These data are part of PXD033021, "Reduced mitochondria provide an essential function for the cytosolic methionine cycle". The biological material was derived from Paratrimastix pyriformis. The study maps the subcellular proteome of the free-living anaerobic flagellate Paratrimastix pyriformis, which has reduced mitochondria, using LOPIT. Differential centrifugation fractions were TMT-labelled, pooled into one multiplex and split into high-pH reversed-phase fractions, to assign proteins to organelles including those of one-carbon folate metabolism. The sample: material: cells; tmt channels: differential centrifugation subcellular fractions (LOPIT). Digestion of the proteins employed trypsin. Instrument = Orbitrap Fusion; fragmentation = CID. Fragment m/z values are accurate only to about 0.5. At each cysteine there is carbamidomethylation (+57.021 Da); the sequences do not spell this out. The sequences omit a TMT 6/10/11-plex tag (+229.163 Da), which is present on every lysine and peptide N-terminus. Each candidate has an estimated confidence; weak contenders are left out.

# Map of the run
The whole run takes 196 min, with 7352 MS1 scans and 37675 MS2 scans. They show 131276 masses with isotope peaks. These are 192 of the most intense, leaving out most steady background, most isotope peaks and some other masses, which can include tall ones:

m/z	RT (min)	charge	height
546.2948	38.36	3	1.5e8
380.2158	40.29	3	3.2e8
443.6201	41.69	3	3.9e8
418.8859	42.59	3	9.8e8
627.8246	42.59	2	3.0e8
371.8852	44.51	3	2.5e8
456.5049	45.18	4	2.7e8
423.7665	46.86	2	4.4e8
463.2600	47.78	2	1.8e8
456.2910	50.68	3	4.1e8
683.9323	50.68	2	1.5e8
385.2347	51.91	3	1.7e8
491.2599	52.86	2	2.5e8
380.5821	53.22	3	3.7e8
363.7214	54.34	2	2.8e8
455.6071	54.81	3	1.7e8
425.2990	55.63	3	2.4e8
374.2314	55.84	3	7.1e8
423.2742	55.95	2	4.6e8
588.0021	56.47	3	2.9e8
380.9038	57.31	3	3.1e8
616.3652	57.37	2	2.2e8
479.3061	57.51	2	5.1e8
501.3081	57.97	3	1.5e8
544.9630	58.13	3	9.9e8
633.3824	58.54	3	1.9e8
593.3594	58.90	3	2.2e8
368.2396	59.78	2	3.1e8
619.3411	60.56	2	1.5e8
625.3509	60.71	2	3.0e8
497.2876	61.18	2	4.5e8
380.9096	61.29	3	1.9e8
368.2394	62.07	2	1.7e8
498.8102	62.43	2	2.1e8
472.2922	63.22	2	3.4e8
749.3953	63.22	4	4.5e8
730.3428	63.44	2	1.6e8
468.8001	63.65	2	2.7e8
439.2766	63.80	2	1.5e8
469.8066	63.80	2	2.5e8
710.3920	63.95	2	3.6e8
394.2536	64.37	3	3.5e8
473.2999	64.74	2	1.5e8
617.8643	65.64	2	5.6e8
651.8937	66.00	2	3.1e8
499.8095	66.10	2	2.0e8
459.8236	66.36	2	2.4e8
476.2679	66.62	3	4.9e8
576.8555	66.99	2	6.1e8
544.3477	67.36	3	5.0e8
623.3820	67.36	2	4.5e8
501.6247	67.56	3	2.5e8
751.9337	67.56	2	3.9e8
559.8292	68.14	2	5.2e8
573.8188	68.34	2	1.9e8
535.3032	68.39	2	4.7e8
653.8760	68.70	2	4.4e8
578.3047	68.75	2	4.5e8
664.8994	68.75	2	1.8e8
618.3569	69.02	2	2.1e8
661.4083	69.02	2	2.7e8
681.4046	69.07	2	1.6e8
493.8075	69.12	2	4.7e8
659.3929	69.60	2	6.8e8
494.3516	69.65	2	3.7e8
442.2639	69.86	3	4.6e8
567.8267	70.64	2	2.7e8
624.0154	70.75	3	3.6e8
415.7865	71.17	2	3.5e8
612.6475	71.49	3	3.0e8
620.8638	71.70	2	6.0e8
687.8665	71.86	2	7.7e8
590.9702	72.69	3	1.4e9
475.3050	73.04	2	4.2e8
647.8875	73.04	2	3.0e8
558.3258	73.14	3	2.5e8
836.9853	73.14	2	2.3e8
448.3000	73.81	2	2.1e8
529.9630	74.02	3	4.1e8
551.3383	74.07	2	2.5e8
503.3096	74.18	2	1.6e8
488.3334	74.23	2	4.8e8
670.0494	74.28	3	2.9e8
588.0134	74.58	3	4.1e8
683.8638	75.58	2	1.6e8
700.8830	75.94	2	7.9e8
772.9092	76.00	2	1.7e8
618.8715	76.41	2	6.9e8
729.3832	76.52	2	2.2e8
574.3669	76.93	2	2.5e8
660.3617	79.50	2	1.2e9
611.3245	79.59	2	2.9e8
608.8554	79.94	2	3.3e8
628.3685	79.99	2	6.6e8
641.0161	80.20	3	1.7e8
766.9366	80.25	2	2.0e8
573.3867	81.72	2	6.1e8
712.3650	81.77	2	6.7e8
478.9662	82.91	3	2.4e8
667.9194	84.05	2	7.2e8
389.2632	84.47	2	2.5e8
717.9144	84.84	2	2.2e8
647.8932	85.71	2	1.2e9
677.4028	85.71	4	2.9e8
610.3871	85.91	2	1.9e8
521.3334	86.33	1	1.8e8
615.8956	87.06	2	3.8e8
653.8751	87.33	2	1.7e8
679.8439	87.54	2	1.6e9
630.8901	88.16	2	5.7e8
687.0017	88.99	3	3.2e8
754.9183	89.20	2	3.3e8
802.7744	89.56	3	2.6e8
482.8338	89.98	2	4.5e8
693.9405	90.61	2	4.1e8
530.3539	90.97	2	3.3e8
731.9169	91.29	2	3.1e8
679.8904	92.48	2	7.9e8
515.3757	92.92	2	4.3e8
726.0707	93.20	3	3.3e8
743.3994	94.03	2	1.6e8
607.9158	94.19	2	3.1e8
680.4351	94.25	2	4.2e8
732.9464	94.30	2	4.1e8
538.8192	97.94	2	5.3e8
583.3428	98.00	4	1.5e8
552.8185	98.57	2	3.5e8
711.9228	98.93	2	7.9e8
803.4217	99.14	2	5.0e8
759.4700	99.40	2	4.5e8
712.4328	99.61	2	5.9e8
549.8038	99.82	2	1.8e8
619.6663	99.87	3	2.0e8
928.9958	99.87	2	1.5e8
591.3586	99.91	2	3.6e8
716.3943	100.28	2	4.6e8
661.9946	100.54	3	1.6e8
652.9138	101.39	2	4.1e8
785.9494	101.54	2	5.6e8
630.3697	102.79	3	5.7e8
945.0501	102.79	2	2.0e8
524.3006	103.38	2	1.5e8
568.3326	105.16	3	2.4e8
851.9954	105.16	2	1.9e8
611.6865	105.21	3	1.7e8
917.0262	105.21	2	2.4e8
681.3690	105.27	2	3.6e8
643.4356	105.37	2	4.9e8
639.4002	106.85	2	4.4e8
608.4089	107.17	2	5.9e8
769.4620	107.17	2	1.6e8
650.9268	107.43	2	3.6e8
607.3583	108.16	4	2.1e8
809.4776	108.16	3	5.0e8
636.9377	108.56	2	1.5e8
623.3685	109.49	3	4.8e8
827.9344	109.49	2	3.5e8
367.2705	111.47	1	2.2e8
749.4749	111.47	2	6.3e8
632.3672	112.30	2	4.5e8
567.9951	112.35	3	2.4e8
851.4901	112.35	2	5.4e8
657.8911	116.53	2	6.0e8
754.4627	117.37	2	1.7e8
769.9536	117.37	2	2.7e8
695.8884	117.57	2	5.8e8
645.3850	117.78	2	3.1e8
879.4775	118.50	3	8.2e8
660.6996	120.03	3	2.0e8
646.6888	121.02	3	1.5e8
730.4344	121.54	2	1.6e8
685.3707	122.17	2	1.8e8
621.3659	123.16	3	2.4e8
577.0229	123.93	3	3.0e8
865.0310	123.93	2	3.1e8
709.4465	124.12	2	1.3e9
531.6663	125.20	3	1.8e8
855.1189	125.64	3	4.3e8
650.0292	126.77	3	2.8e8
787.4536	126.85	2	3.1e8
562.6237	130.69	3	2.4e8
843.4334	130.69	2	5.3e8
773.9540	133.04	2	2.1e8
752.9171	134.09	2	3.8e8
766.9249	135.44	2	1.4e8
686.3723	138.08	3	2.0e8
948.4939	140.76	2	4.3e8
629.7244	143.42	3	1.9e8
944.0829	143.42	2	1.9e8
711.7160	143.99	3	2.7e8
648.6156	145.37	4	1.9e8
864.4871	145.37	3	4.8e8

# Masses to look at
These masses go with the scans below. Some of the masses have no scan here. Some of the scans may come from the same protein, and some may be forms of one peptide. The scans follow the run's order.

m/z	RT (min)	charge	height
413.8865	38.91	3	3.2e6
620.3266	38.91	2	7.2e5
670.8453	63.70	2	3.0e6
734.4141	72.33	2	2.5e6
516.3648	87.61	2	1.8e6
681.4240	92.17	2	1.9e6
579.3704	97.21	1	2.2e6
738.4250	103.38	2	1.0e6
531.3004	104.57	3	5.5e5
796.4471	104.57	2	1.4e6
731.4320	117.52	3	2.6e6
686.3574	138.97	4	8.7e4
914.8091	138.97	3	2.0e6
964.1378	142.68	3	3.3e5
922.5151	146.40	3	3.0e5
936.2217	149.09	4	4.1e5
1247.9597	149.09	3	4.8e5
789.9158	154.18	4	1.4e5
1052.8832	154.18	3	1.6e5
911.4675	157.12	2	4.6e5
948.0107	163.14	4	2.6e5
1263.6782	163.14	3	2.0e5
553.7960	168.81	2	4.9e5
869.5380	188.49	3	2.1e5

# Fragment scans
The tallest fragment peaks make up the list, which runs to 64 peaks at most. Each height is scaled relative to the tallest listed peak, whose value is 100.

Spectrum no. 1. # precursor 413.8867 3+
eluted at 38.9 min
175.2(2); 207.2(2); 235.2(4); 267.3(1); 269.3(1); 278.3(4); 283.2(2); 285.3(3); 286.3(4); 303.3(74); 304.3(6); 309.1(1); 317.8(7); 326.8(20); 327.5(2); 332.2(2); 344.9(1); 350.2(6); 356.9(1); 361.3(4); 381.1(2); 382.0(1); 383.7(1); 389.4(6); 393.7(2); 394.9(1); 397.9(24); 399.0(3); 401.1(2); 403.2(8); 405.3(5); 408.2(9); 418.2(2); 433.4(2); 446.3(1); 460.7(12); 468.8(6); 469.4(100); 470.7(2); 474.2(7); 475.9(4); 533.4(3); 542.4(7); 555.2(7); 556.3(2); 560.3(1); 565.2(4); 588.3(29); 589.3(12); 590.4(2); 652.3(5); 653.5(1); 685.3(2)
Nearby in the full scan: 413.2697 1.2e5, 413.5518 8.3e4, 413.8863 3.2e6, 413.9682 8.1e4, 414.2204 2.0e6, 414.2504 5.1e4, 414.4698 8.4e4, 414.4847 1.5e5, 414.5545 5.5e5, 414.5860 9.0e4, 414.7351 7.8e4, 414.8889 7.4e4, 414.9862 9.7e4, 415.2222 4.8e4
Peak assignments:
y(2) 303.3
y(4) 555.2
y(4) 2+ 278.3
y(5) 652.3
y(5) 2+ 326.8
b(1) 361.3
b(2) 474.2
b(3) 588.3
b(6) 2+ 469.4
b(7) 2+ 533.4
y(3)-NH3 401.1
b(6)-NH3 2+ or b(6)-H2O 2+ 460.7
precursor-H2O 3+ 408.2
y(4) M+1 556.3
b(3) M+1 589.3
Peptide call: MINPHDQR [99%]
From: rRNA-processing protein FCF1 (PAPYR_3658, A0ABQ8UU60)

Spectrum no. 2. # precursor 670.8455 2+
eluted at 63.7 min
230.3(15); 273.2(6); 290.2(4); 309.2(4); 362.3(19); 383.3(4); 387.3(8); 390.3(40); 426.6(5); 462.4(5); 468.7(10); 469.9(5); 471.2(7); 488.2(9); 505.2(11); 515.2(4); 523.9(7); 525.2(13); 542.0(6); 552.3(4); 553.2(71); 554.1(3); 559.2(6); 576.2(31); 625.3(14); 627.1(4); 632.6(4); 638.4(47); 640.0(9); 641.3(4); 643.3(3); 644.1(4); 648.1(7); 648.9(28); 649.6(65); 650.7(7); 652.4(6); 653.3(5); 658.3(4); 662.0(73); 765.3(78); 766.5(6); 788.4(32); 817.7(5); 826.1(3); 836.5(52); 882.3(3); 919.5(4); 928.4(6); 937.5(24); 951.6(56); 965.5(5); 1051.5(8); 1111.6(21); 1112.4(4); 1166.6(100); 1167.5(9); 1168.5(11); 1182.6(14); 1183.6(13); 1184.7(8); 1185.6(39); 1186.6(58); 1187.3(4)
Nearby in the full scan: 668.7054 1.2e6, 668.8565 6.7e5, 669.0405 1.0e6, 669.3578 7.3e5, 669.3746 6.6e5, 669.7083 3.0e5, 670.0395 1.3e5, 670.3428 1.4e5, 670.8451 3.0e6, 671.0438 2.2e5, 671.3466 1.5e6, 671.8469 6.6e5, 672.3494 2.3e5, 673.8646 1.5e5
Peak assignments:
y(2) 290.2
y(4) 505.2
y(5) 576.2
y(7) 788.4
y(8) 951.6
b(1) 390.3
b(2) 553.2
b(4) 765.3
b(5) 836.5
b(6) 937.5
b(7) 1051.5
b(8) 1166.6
y(2)-NH3 273.2
y(3)-NH3 387.3
y(4)-NH3 488.2
y(5)-NH3 559.2
y(6)-NH3 658.3
b(6)-H2O 919.5
a(1) 362.3
a(2) 525.2
a(3) 638.4
precursor-H2O 2+ 662.0
b(2) M+1 554.1
b(4) M+1 766.5
b(8) M+1 1167.5
Peptide call: CYIVATNDR [99%]
From: rRNA-processing protein FCF1 (PAPYR_3658, A0ABQ8UU60)

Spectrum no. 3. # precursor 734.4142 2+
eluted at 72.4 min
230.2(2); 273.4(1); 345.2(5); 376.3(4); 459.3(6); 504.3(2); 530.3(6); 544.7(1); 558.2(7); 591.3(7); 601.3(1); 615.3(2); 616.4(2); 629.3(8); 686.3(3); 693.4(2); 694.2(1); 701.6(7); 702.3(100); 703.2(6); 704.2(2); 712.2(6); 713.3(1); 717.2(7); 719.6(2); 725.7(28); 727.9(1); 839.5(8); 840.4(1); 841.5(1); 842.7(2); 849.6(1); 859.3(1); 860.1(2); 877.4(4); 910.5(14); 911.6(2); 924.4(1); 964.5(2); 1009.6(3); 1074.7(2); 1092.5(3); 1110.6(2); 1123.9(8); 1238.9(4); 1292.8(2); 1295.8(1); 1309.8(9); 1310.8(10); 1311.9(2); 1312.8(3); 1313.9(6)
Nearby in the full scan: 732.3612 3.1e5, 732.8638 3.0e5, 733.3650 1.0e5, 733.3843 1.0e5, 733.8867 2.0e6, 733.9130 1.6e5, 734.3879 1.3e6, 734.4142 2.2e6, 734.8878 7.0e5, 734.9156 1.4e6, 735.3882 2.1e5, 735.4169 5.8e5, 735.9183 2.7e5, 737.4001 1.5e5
Peak assignments:
y(1) 376.3
y(2) 504.3
y(3) 591.3
y(5) 839.5
y(6) 910.5
y(7) 1009.6
b(1) 345.2
b(2) 459.3
b(3) 558.2
b(4) 629.3
b(6) 877.4
b(7) 964.5
b(8) 1092.5
a(3) 530.3
a(5) 702.3
precursor-H2O 2+ 725.7
y(5) M+1 840.4
y(6) M+1 911.6
Peptide call: DNVATFSQK [99%]
From: O-Glycosyl hydrolase family 30 (PAPYR_7898, A0ABQ8UEG7)

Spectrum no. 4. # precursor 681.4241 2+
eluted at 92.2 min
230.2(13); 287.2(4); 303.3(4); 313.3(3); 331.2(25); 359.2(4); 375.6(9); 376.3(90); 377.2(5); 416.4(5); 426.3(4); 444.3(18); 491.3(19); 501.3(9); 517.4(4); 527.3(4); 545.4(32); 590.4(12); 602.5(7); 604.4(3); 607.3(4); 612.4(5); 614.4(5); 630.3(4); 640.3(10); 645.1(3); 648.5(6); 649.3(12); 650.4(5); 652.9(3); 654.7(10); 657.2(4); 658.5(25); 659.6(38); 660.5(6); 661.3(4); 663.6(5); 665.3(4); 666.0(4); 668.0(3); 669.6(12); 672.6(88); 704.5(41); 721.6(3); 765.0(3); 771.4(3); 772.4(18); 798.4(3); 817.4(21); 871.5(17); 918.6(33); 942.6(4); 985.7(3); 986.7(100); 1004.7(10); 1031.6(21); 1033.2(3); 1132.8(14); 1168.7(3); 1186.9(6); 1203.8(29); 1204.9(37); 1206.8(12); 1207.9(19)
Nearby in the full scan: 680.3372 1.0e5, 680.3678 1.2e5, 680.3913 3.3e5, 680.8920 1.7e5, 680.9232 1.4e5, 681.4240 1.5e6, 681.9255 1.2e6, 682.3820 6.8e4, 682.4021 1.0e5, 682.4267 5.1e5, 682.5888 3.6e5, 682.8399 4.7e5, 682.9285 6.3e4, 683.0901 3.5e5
Peak assignments:
y(1) 376.3
y(2) 491.3
y(3) 590.4
y(4) 704.5
y(5) 817.4
y(6) 918.6
y(7) 1031.6
b(1) 331.2
b(2) 444.3
b(3) 545.4
b(4) 658.5
b(5) 772.4
b(6) 871.5
b(7) 986.7
y(1)-NH3 359.2
b(2)-H2O 426.3
b(3)-H2O 527.3
a(1) 303.3
a(2) 416.4
a(3) 517.4
precursor-H2O 2+ 672.6
y(1) M+1 377.2
Peptide call: TLTINVDK [99%]
From: O-Glycosyl hydrolase family 30 (PAPYR_7898, A0ABQ8UEG7)

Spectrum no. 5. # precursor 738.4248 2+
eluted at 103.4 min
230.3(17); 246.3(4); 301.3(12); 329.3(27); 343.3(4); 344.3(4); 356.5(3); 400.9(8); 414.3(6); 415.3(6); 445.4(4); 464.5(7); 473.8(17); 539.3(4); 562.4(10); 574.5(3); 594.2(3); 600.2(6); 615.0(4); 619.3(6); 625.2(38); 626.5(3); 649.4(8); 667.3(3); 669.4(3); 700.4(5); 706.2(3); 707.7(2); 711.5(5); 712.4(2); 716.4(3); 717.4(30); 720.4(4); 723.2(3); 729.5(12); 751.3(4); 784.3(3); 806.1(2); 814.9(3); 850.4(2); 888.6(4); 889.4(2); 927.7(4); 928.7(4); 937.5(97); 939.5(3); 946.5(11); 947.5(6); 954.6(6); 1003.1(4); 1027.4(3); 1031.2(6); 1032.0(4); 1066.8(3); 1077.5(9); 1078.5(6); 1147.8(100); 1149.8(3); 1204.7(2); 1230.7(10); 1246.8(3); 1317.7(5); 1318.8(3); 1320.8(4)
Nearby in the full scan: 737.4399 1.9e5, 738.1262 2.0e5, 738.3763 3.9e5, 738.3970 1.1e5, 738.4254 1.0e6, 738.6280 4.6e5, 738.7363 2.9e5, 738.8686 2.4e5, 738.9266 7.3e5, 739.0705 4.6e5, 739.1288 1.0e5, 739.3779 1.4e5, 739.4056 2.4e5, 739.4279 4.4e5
Peak assignments:
y(2) 246.3
y(8) 850.4
y(9) 937.5
y(11) 1147.8
y(11) 2+ 574.5
b(1) 329.3
b(3) 539.3
b(4) 626.5
b(8) 954.6
b(10) 1230.7
a(1) 301.3
precursor-H2O 2+ 729.5
Peptide call: VPISGTAVFEAR [98%]
From: EF-hand domain-containing protein (PAPYR_10210, A0ABQ8UAP7)

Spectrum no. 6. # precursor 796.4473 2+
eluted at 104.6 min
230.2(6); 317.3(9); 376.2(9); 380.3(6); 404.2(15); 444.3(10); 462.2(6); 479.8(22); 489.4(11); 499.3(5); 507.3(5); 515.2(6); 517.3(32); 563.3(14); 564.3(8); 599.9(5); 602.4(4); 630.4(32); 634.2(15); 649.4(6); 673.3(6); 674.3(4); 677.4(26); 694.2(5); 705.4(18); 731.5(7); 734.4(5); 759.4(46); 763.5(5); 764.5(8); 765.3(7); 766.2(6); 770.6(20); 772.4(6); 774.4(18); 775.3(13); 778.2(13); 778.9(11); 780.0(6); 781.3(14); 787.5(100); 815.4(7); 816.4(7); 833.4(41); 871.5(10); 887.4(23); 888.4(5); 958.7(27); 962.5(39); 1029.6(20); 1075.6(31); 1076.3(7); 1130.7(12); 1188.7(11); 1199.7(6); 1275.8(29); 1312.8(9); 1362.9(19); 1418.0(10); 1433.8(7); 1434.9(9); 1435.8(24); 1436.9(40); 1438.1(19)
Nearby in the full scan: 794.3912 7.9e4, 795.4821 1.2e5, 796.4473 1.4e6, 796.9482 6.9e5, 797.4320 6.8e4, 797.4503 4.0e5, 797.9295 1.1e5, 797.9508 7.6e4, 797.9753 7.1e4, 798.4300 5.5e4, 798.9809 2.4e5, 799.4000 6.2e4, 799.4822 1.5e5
Peak assignments:
y(4) 462.2
y(5) 563.3
y(6) 634.2
y(7) 705.4
y(8) 833.4
y(9) 962.5
y(10) 1075.6
y(11) 1188.7
y(12) 1275.8
b(1) 317.3
b(2) 404.2
b(3) 517.3
b(4) 630.4
b(5) 759.4
b(6) 887.4
b(8) 1029.6
b(9) 1130.7
y(4)-H2O 444.3
y(8)-H2O 815.4
y(8)-NH3 816.4
b(3)-H2O 499.3
b(10)-H2O 1199.7
b(11)-H2O 1312.8
a(2) 376.2
a(3) 489.4
a(4) 602.4
a(5) 731.5
precursor-H2O 2+ 787.5
b(6) M+1 888.4
Peptide call: SSLLEQAATSISR [99%]
From: AP-4 complex subunit epsilon (PAPYR_6593, A0ABQ8ULY5)

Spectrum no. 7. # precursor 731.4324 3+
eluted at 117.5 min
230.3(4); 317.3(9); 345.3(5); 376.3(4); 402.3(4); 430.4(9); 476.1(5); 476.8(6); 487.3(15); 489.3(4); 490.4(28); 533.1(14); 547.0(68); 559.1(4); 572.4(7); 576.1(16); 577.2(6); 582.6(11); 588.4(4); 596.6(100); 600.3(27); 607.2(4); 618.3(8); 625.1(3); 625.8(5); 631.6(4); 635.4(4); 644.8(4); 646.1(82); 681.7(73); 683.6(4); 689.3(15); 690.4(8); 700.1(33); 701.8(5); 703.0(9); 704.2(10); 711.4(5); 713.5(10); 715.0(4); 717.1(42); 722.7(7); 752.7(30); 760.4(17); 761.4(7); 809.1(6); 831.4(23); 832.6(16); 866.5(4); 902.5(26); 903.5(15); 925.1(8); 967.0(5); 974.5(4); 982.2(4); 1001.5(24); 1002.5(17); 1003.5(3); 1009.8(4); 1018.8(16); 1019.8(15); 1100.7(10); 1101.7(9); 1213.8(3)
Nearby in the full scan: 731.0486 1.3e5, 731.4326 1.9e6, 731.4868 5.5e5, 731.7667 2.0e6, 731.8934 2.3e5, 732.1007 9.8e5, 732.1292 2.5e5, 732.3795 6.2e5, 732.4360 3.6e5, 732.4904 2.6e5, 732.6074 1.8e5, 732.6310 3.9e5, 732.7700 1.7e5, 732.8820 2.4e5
Peak assignments:
y(5) 576.1
y(6) 689.3
y(7) 760.4
y(8) 831.4
y(9) 902.5
y(10) 1001.5
y(11) 1100.7
y(12) 1213.8
y(12) 2+ 607.2
b(4) 2+ 490.4
b(5) 2+ 547.0
b(6) 2+ 596.6
b(7) 2+ 646.1
b(8) 2+ 681.7
b(9) 2+ 717.1
b(10) 2+ 752.7
b(11) 2+ 809.1
a(1) 317.3
y(5) M+1 577.2
y(6) M+1 690.4
y(7) M+1 761.4
y(9) M+1 903.5
y(10) M+1 1002.5
Peptide call: DKNYLVVAAALNTVSR [99%]
From: AP-4 complex subunit epsilon (PAPYR_6593, A0ABQ8ULY5)

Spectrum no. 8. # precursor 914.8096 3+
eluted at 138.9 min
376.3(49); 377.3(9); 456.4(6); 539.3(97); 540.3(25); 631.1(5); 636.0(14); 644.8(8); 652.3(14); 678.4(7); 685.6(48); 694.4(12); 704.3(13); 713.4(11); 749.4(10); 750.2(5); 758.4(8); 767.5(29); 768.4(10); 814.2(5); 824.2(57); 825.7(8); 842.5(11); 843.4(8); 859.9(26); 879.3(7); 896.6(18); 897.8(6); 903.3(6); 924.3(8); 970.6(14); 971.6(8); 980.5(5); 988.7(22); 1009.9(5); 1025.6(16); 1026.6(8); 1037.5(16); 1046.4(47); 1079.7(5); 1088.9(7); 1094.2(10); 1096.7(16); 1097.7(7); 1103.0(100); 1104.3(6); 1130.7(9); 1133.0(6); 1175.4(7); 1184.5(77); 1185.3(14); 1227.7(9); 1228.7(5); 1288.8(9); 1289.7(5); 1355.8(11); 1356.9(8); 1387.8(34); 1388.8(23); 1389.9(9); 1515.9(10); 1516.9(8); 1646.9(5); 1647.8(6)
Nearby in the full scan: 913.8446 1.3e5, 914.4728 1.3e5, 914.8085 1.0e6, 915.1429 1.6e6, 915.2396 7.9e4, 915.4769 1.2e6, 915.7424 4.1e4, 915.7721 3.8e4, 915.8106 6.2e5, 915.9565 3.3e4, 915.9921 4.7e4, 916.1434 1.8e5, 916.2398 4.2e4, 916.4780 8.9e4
Peak assignments:
y(1) 376.3
y(2) 539.3
y(3) 652.3
y(4) 767.5
y(5) 896.6
y(6) 1025.6
y(7) 1096.7
y(8) 1227.7
y(9) 1355.8
y(9) 2+ 678.4
b(2) 456.4
b(5) 713.4
b(6) 842.5
b(7) 970.6
b(8) 1130.7
b(10) 1288.8
b(10) 2+ 644.8
b(11) 1387.8
b(11) 2+ 694.4
b(12) 1515.9
b(12) 2+ 758.4
b(13) 1646.9
b(13) 2+ 824.2
b(14) 2+ 859.9
b(15) 2+ 924.3
b(16) 2+ 988.7
b(17) 2+ 1046.4
b(18) 2+ 1103.0
b(19) 2+ 1184.5
y(7)-NH3 1079.7
b(10)-H2O 2+ 636.0
b(11)-H2O 2+ 685.6
y(4)-H2O or b(12)-H2O 2+ 749.4
y(1) M+1 377.3
y(2) M+1 540.3
y(4) M+1 768.4
b(7) M+1 971.6
y(6) M+1 1026.6
y(7) M+1 1097.7
y(8) M+1 1228.7
b(10) M+1 1289.7
y(9) M+1 1356.9
b(11) M+1 1388.8
b(12) M+1 1516.9
b(13) M+1 1647.8
Peptide call: LLGSLEQCGTVQMAEEDIYK [99%]
From: AP-4 complex subunit epsilon (PAPYR_6593, A0ABQ8ULY5)

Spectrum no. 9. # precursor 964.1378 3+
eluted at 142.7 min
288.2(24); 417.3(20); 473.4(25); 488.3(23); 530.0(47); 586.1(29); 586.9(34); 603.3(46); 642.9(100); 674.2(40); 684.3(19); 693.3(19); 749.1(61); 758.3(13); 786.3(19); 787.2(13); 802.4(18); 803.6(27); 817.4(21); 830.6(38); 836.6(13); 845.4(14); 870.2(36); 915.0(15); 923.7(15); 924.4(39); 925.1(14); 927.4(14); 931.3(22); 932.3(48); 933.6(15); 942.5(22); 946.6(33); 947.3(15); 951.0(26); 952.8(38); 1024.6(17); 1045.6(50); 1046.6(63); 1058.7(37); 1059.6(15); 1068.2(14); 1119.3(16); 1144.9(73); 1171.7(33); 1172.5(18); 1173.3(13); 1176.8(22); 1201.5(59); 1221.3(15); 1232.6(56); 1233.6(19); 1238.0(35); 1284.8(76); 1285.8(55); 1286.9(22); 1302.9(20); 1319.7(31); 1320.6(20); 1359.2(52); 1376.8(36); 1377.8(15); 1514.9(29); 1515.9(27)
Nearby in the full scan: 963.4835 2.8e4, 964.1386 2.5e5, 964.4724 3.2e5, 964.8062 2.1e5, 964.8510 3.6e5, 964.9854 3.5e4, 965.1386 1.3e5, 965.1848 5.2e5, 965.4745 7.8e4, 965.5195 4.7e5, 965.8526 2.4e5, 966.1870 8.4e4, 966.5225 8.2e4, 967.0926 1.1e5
Peak assignments:
y(2) 288.2
y(3) 417.3
y(4) 488.3
y(5) 603.3
y(7) 802.4
y(9) 1046.6
y(11) 1232.6
y(12) 1319.7
y(13) 1376.8
b(6) 817.4
b(8) 1058.7
b(9) 1171.7
b(10) 1284.8
b(12) 1514.9
b(12) 2+ 758.3
b(20) 2+ 1144.9
b(22) 2+ 1238.0
b(12)-H2O 2+ 749.1
b(8) M+1 1059.6
b(9) M+1 1172.5
y(11) M+1 1233.6
b(10) M+1 1285.8
y(12) M+1 1320.6
y(13) M+1 1377.8
b(12) M+1 1515.9
Peptide call: AVGDNMLQLITEGSGEDEQADAELR [99%]
From: AP-4 complex subunit epsilon (PAPYR_6593, A0ABQ8ULY5)

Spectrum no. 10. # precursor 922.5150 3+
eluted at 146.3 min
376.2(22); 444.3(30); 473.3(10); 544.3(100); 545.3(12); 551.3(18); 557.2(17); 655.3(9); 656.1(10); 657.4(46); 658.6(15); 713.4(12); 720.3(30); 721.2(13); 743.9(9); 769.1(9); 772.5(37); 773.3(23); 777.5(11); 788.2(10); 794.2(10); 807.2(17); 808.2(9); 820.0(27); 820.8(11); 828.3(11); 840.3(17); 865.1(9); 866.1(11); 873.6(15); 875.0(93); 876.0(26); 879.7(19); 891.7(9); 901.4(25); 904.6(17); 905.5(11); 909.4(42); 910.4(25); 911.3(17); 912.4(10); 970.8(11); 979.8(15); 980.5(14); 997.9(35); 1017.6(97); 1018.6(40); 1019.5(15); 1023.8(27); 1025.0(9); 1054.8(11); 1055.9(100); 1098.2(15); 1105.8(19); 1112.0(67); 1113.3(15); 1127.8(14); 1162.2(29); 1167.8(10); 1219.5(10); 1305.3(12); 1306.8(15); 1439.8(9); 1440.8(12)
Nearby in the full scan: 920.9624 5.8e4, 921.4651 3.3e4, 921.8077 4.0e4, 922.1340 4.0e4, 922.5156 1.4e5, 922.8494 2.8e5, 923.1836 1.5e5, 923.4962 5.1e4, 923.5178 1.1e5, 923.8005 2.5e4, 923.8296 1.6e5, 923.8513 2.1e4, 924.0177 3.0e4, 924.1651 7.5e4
Peak assignments:
y(1) 376.2
y(3) 544.3
y(4) 657.4
y(5) 772.5
y(6) 909.4
y(8) 1127.8
y(11) 2+ 713.4
y(14) 2+ 875.0
y(16) 2+ 980.5
y(17) 2+ 1023.8
y(20) 2+ 1219.5
b(2) 444.3
b(3) 557.2
b(6) 904.6
b(7) 1017.6
b(11) 1439.8
b(13) 2+ 820.0
b(16) 2+ 997.9
b(18) 2+ 1112.0
b(4) or b(11) 2+ 720.3
b(5) or y(20)-H2O 3+ 807.2
y(3) M+1 545.3
y(4) M+1 658.6
y(5) M+1 773.3
b(6) M+1 905.5
y(6) M+1 910.4
b(7) M+1 1018.6
Peptide call: VDLYSPLPPEVQAAFHDIPAK [99%]
From: Nuclear pore complex protein (PAPYR_2969, A0ABQ8UNH9)

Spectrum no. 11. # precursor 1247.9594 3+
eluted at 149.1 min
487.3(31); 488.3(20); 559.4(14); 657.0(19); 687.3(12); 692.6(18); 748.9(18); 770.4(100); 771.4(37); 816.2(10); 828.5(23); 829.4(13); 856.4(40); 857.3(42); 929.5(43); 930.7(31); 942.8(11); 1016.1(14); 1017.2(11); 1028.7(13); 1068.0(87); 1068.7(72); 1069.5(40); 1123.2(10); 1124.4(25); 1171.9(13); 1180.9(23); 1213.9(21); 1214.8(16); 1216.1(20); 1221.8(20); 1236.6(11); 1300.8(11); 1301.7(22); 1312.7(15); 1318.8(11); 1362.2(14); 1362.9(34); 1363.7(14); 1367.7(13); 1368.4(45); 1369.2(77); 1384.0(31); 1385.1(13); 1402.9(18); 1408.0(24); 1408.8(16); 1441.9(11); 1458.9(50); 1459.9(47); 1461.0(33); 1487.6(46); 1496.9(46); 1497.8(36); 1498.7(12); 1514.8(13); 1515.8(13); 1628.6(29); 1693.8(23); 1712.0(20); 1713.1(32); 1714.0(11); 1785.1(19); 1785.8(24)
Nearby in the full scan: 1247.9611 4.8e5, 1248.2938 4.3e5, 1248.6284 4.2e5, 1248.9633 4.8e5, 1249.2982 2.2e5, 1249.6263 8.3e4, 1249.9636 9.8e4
Peak assignments:
y(5) 559.4
y(6) 687.3
y(8) 929.5
y(9) 1028.7
y(11) 1213.9
y(12) 1300.8
y(14) 1458.9
y(17) 1712.0
y(33) 2+ 1628.6
b(3) 487.3
b(6) 770.4
b(11) 1312.7
b(13) 1496.9
b(18) 2+ 942.8
b(19) 2+ 1016.1
b(24) 2+ 1221.8
b(12) 2+ or y(13)-H2O 2+ 692.6
b(6) M+1 771.4
y(11) M+1 1214.8
y(14) M+1 1459.9
b(13) M+1 1497.8
Peptide call: GAEPSVPQDMAALGDSGAFGPVGTSGQVLEQAEALR [90%]
From: Nuclear pore complex protein (PAPYR_2969, A0ABQ8UNH9)

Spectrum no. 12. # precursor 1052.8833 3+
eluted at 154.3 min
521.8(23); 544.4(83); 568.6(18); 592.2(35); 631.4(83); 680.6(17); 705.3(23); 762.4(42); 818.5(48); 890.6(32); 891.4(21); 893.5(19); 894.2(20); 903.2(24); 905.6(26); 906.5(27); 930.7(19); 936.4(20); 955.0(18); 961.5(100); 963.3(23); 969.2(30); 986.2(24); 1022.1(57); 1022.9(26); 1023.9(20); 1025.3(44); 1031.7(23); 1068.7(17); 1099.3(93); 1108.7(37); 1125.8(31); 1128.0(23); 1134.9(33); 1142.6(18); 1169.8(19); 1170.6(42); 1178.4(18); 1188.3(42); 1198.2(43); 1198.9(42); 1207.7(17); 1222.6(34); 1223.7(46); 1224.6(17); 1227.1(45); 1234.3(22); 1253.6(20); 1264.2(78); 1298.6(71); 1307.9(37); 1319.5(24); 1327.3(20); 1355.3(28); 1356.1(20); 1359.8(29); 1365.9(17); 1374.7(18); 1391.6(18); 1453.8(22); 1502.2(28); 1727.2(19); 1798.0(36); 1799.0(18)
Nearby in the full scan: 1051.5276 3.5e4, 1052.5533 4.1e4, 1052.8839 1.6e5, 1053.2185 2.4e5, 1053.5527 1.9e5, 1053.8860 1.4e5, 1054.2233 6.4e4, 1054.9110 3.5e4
Peak assignments:
y(3) 544.4
y(4) 631.4
y(5) 762.4
y(6) 890.6
y(7) 961.5
y(8) 1108.7
y(9) 1222.6
y(10) 1359.8
y(10) 2+ 680.6
y(22) 2+ 1227.1
b(3) 592.2
b(4) 705.3
b(5) 818.5
b(10) 1207.7
b(16) 1798.0
b(18) 2+ 1025.3
b(21) 2+ 1198.2
b(25) 2+ 1391.6
y(6) M+1 891.4
b(16) M+1 1799.0
Peptide call: YQALLGFGGAFTEAAAHNFAQMSPAK [99%]
From: O-Glycosyl hydrolase family 30 (PAPYR_7898, A0ABQ8UEG7)

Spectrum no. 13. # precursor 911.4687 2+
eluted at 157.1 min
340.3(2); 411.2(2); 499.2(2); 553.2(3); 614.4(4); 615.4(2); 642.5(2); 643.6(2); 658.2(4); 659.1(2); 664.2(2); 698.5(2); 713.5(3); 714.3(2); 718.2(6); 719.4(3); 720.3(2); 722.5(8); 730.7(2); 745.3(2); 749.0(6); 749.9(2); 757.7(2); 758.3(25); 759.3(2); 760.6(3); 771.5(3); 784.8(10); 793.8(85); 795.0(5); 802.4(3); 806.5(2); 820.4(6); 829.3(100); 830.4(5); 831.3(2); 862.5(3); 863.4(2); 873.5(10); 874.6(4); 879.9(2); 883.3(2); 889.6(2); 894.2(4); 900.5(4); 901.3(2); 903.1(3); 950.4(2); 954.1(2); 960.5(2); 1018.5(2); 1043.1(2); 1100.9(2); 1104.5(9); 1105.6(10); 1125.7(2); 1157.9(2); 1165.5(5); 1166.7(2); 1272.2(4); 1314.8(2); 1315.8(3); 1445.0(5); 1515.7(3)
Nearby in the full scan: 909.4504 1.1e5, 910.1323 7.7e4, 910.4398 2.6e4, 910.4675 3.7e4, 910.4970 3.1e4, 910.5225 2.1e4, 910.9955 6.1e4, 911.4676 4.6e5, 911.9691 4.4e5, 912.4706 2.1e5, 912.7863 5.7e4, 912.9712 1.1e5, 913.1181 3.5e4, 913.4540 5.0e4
Peak assignments:
y(9) 862.5
b(4) 614.4
b(6) 802.4
b(7) 873.5
b(8) 960.5
b(10) 1104.5
b(12) 1314.8
b(4) M+1 615.4
y(9) M+1 863.4
b(7) M+1 874.6
Peptide call: VGLDMGASGSPLEAAAF [90%]
From: O-Glycosyl hydrolase family 30 (PAPYR_7898, A0ABQ8UEG7)

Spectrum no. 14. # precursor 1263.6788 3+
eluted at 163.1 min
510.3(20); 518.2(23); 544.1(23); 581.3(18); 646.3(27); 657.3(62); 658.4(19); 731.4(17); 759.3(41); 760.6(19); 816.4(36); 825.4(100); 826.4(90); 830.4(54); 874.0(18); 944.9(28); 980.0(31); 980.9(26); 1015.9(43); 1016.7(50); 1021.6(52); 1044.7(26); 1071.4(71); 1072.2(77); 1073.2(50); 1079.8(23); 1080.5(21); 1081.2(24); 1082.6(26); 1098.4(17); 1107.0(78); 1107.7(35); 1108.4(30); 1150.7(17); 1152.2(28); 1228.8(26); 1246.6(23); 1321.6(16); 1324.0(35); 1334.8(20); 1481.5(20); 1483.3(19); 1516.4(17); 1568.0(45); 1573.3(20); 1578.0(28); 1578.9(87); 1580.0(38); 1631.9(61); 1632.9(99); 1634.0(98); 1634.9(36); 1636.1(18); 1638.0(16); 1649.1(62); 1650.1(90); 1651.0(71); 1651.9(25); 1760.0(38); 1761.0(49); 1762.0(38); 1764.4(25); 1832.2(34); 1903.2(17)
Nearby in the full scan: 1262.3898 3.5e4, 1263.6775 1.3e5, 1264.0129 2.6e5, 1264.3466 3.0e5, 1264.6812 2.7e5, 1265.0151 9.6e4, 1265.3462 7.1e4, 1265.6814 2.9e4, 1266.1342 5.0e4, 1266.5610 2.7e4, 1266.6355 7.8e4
Peak assignments:
y(4) 518.2
y(5) 646.3
y(6) 759.3
y(7) 830.4
y(14) 1631.9
y(14) 2+ 816.4
y(16) 1760.0
y(21) 2+ 1071.4
y(22) 2+ 1107.0
b(2) 544.1
b(3) 657.3
b(5) 825.4
b(7) 1021.6
b(10) 1334.8
b(13) 1578.0
b(14) 1649.1
b(17) 2+ 944.9
b(18) 2+ 980.0
b(19) 2+ 1015.9
b(21) 2+ 1079.8
b(3) M+1 658.4
y(16) M+1 1761.0
Peptide call: WQLPAPVQQGSGVAPAAAAGAPVLSYELALQDEVR [90%]
From: Nuclear pore complex protein (PAPYR_2969, A0ABQ8UNH9)

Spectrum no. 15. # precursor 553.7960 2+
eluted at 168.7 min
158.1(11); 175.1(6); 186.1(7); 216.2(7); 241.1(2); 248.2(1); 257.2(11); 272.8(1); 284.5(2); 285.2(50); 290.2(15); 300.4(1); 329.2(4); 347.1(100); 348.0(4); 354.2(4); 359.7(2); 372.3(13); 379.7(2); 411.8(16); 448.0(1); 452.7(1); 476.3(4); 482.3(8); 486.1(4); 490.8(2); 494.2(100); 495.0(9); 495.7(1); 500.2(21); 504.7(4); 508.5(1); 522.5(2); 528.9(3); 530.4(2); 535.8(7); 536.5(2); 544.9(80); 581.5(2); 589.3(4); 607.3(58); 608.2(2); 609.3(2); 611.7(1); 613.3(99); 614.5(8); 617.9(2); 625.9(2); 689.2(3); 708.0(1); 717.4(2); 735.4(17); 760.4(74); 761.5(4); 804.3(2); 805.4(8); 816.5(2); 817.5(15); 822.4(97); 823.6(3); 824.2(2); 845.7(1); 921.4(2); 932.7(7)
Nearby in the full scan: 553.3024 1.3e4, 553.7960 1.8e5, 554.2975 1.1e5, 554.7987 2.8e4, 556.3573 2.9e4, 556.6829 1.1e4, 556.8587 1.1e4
Peak assignments: none
Peptide call: unidentified

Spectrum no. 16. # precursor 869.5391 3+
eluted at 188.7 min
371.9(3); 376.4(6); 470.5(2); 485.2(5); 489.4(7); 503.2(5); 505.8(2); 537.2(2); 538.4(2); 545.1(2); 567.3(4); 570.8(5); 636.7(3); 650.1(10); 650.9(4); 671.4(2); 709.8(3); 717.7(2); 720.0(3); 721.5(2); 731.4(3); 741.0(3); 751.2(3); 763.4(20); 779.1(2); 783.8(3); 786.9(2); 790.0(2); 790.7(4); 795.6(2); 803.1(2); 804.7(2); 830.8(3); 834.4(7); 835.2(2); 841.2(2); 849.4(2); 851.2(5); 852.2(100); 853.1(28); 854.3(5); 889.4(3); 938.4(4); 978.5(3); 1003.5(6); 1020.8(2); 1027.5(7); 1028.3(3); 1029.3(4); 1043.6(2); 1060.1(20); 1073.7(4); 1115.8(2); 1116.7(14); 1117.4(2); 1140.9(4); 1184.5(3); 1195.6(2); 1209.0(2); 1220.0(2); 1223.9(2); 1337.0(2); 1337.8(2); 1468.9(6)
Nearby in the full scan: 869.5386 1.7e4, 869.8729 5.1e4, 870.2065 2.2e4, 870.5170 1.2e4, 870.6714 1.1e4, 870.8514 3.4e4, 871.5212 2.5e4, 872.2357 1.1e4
Peak assignments:
y(1) 376.4
y(2) 489.4
y(4) 731.4
y(12) 2+ 790.7
b(9) 1223.9
b(10) 1337.0
b(17) 2+ 1060.1
b(18) 2+ 1116.7
Peptide call: LINNETIPVIMPLVVELLK [90%]
From: AP-4 complex subunit epsilon (PAPYR_6593, A0ABQ8ULY5)

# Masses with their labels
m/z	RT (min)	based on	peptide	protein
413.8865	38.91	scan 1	MINPHDQR	rRNA-processing protein FCF1 (A0ABQ8UU60)
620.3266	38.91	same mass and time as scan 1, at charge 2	MINPHDQR	rRNA-processing protein FCF1 (A0ABQ8UU60)
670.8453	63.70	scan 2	CYIVATNDR	rRNA-processing protein FCF1 (A0ABQ8UU60)
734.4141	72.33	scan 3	DNVATFSQK	O-Glycosyl hydrolase family 30 (A0ABQ8UEG7)
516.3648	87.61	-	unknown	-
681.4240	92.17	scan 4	TLTINVDK	O-Glycosyl hydrolase family 30 (A0ABQ8UEG7)
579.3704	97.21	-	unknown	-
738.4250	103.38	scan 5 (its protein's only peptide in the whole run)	VPISGTAVFEAR	EF-hand domain-containing protein (A0ABQ8UAP7) (rests on one peptide)
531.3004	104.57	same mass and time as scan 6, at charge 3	SSLLEQAATSISR	AP-4 complex subunit epsilon (A0ABQ8ULY5)
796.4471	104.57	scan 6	SSLLEQAATSISR	AP-4 complex subunit epsilon (A0ABQ8ULY5)
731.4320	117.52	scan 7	DKNYLVVAAALNTVSR	AP-4 complex subunit epsilon (A0ABQ8ULY5)
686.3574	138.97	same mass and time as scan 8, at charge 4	LLGSLEQCGTVQMAEEDIYK	AP-4 complex subunit epsilon (A0ABQ8ULY5)
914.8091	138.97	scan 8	LLGSLEQCGTVQMAEEDIYK	AP-4 complex subunit epsilon (A0ABQ8ULY5)
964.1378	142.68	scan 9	AVGDNMLQLITEGSGEDEQADAELR	AP-4 complex subunit epsilon (A0ABQ8ULY5)
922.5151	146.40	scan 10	VDLYSPLPPEVQAAFHDIPAK	Nuclear pore complex protein (A0ABQ8UNH9)
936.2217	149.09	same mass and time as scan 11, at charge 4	GAEPSVPQDMAALGDSGAFGPVGTSGQVLEQAEALR	Nuclear pore complex protein (A0ABQ8UNH9)
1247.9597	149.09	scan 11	GAEPSVPQDMAALGDSGAFGPVGTSGQVLEQAEALR	Nuclear pore complex protein (A0ABQ8UNH9)
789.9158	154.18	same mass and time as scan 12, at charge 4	YQALLGFGGAFTEAAAHNFAQMSPAK	O-Glycosyl hydrolase family 30 (A0ABQ8UEG7)
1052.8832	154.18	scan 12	YQALLGFGGAFTEAAAHNFAQMSPAK	O-Glycosyl hydrolase family 30 (A0ABQ8UEG7)
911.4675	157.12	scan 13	VGLDMGASGSPLEAAAF	O-Glycosyl hydrolase family 30 (A0ABQ8UEG7)
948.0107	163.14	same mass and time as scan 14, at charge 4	WQLPAPVQQGSGVAPAAAAGAPVLSYELALQDEVR	Nuclear pore complex protein (A0ABQ8UNH9)
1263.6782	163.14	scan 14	WQLPAPVQQGSGVAPAAAAGAPVLSYELALQDEVR	Nuclear pore complex protein (A0ABQ8UNH9)
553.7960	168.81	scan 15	unknown	-
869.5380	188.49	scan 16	LINNETIPVIMPLVVELLK	AP-4 complex subunit epsilon (A0ABQ8ULY5)

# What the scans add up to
- Scans 1 and 2: 2 peptides of rRNA-processing protein FCF1 (PAPYR_3658, A0ABQ8UU60). These scans cover residues 16-23 and 152-160 of its 198 residues.
- Scans 3, 4, 12 and 13: 4 peptides of O-Glycosyl hydrolase family 30 (PAPYR_7898, A0ABQ8UEG7). These scans cover residues 52-59, 61-86, 269-277 and 408-424 of its 477 residues.
- Scans 6, 7, 8, 9 and 16: 5 peptides of AP-4 complex subunit epsilon (PAPYR_6593, A0ABQ8ULY5). These scans cover residues 235-269, 422-434, 504-523 and 569-593 of its 733 residues.
- Scans 10, 11 and 14: 3 peptides of Nuclear pore complex protein (PAPYR_2969, A0ABQ8UNH9). These scans cover residues 54-74, 272-306 and 524-559 of its 1393 residues.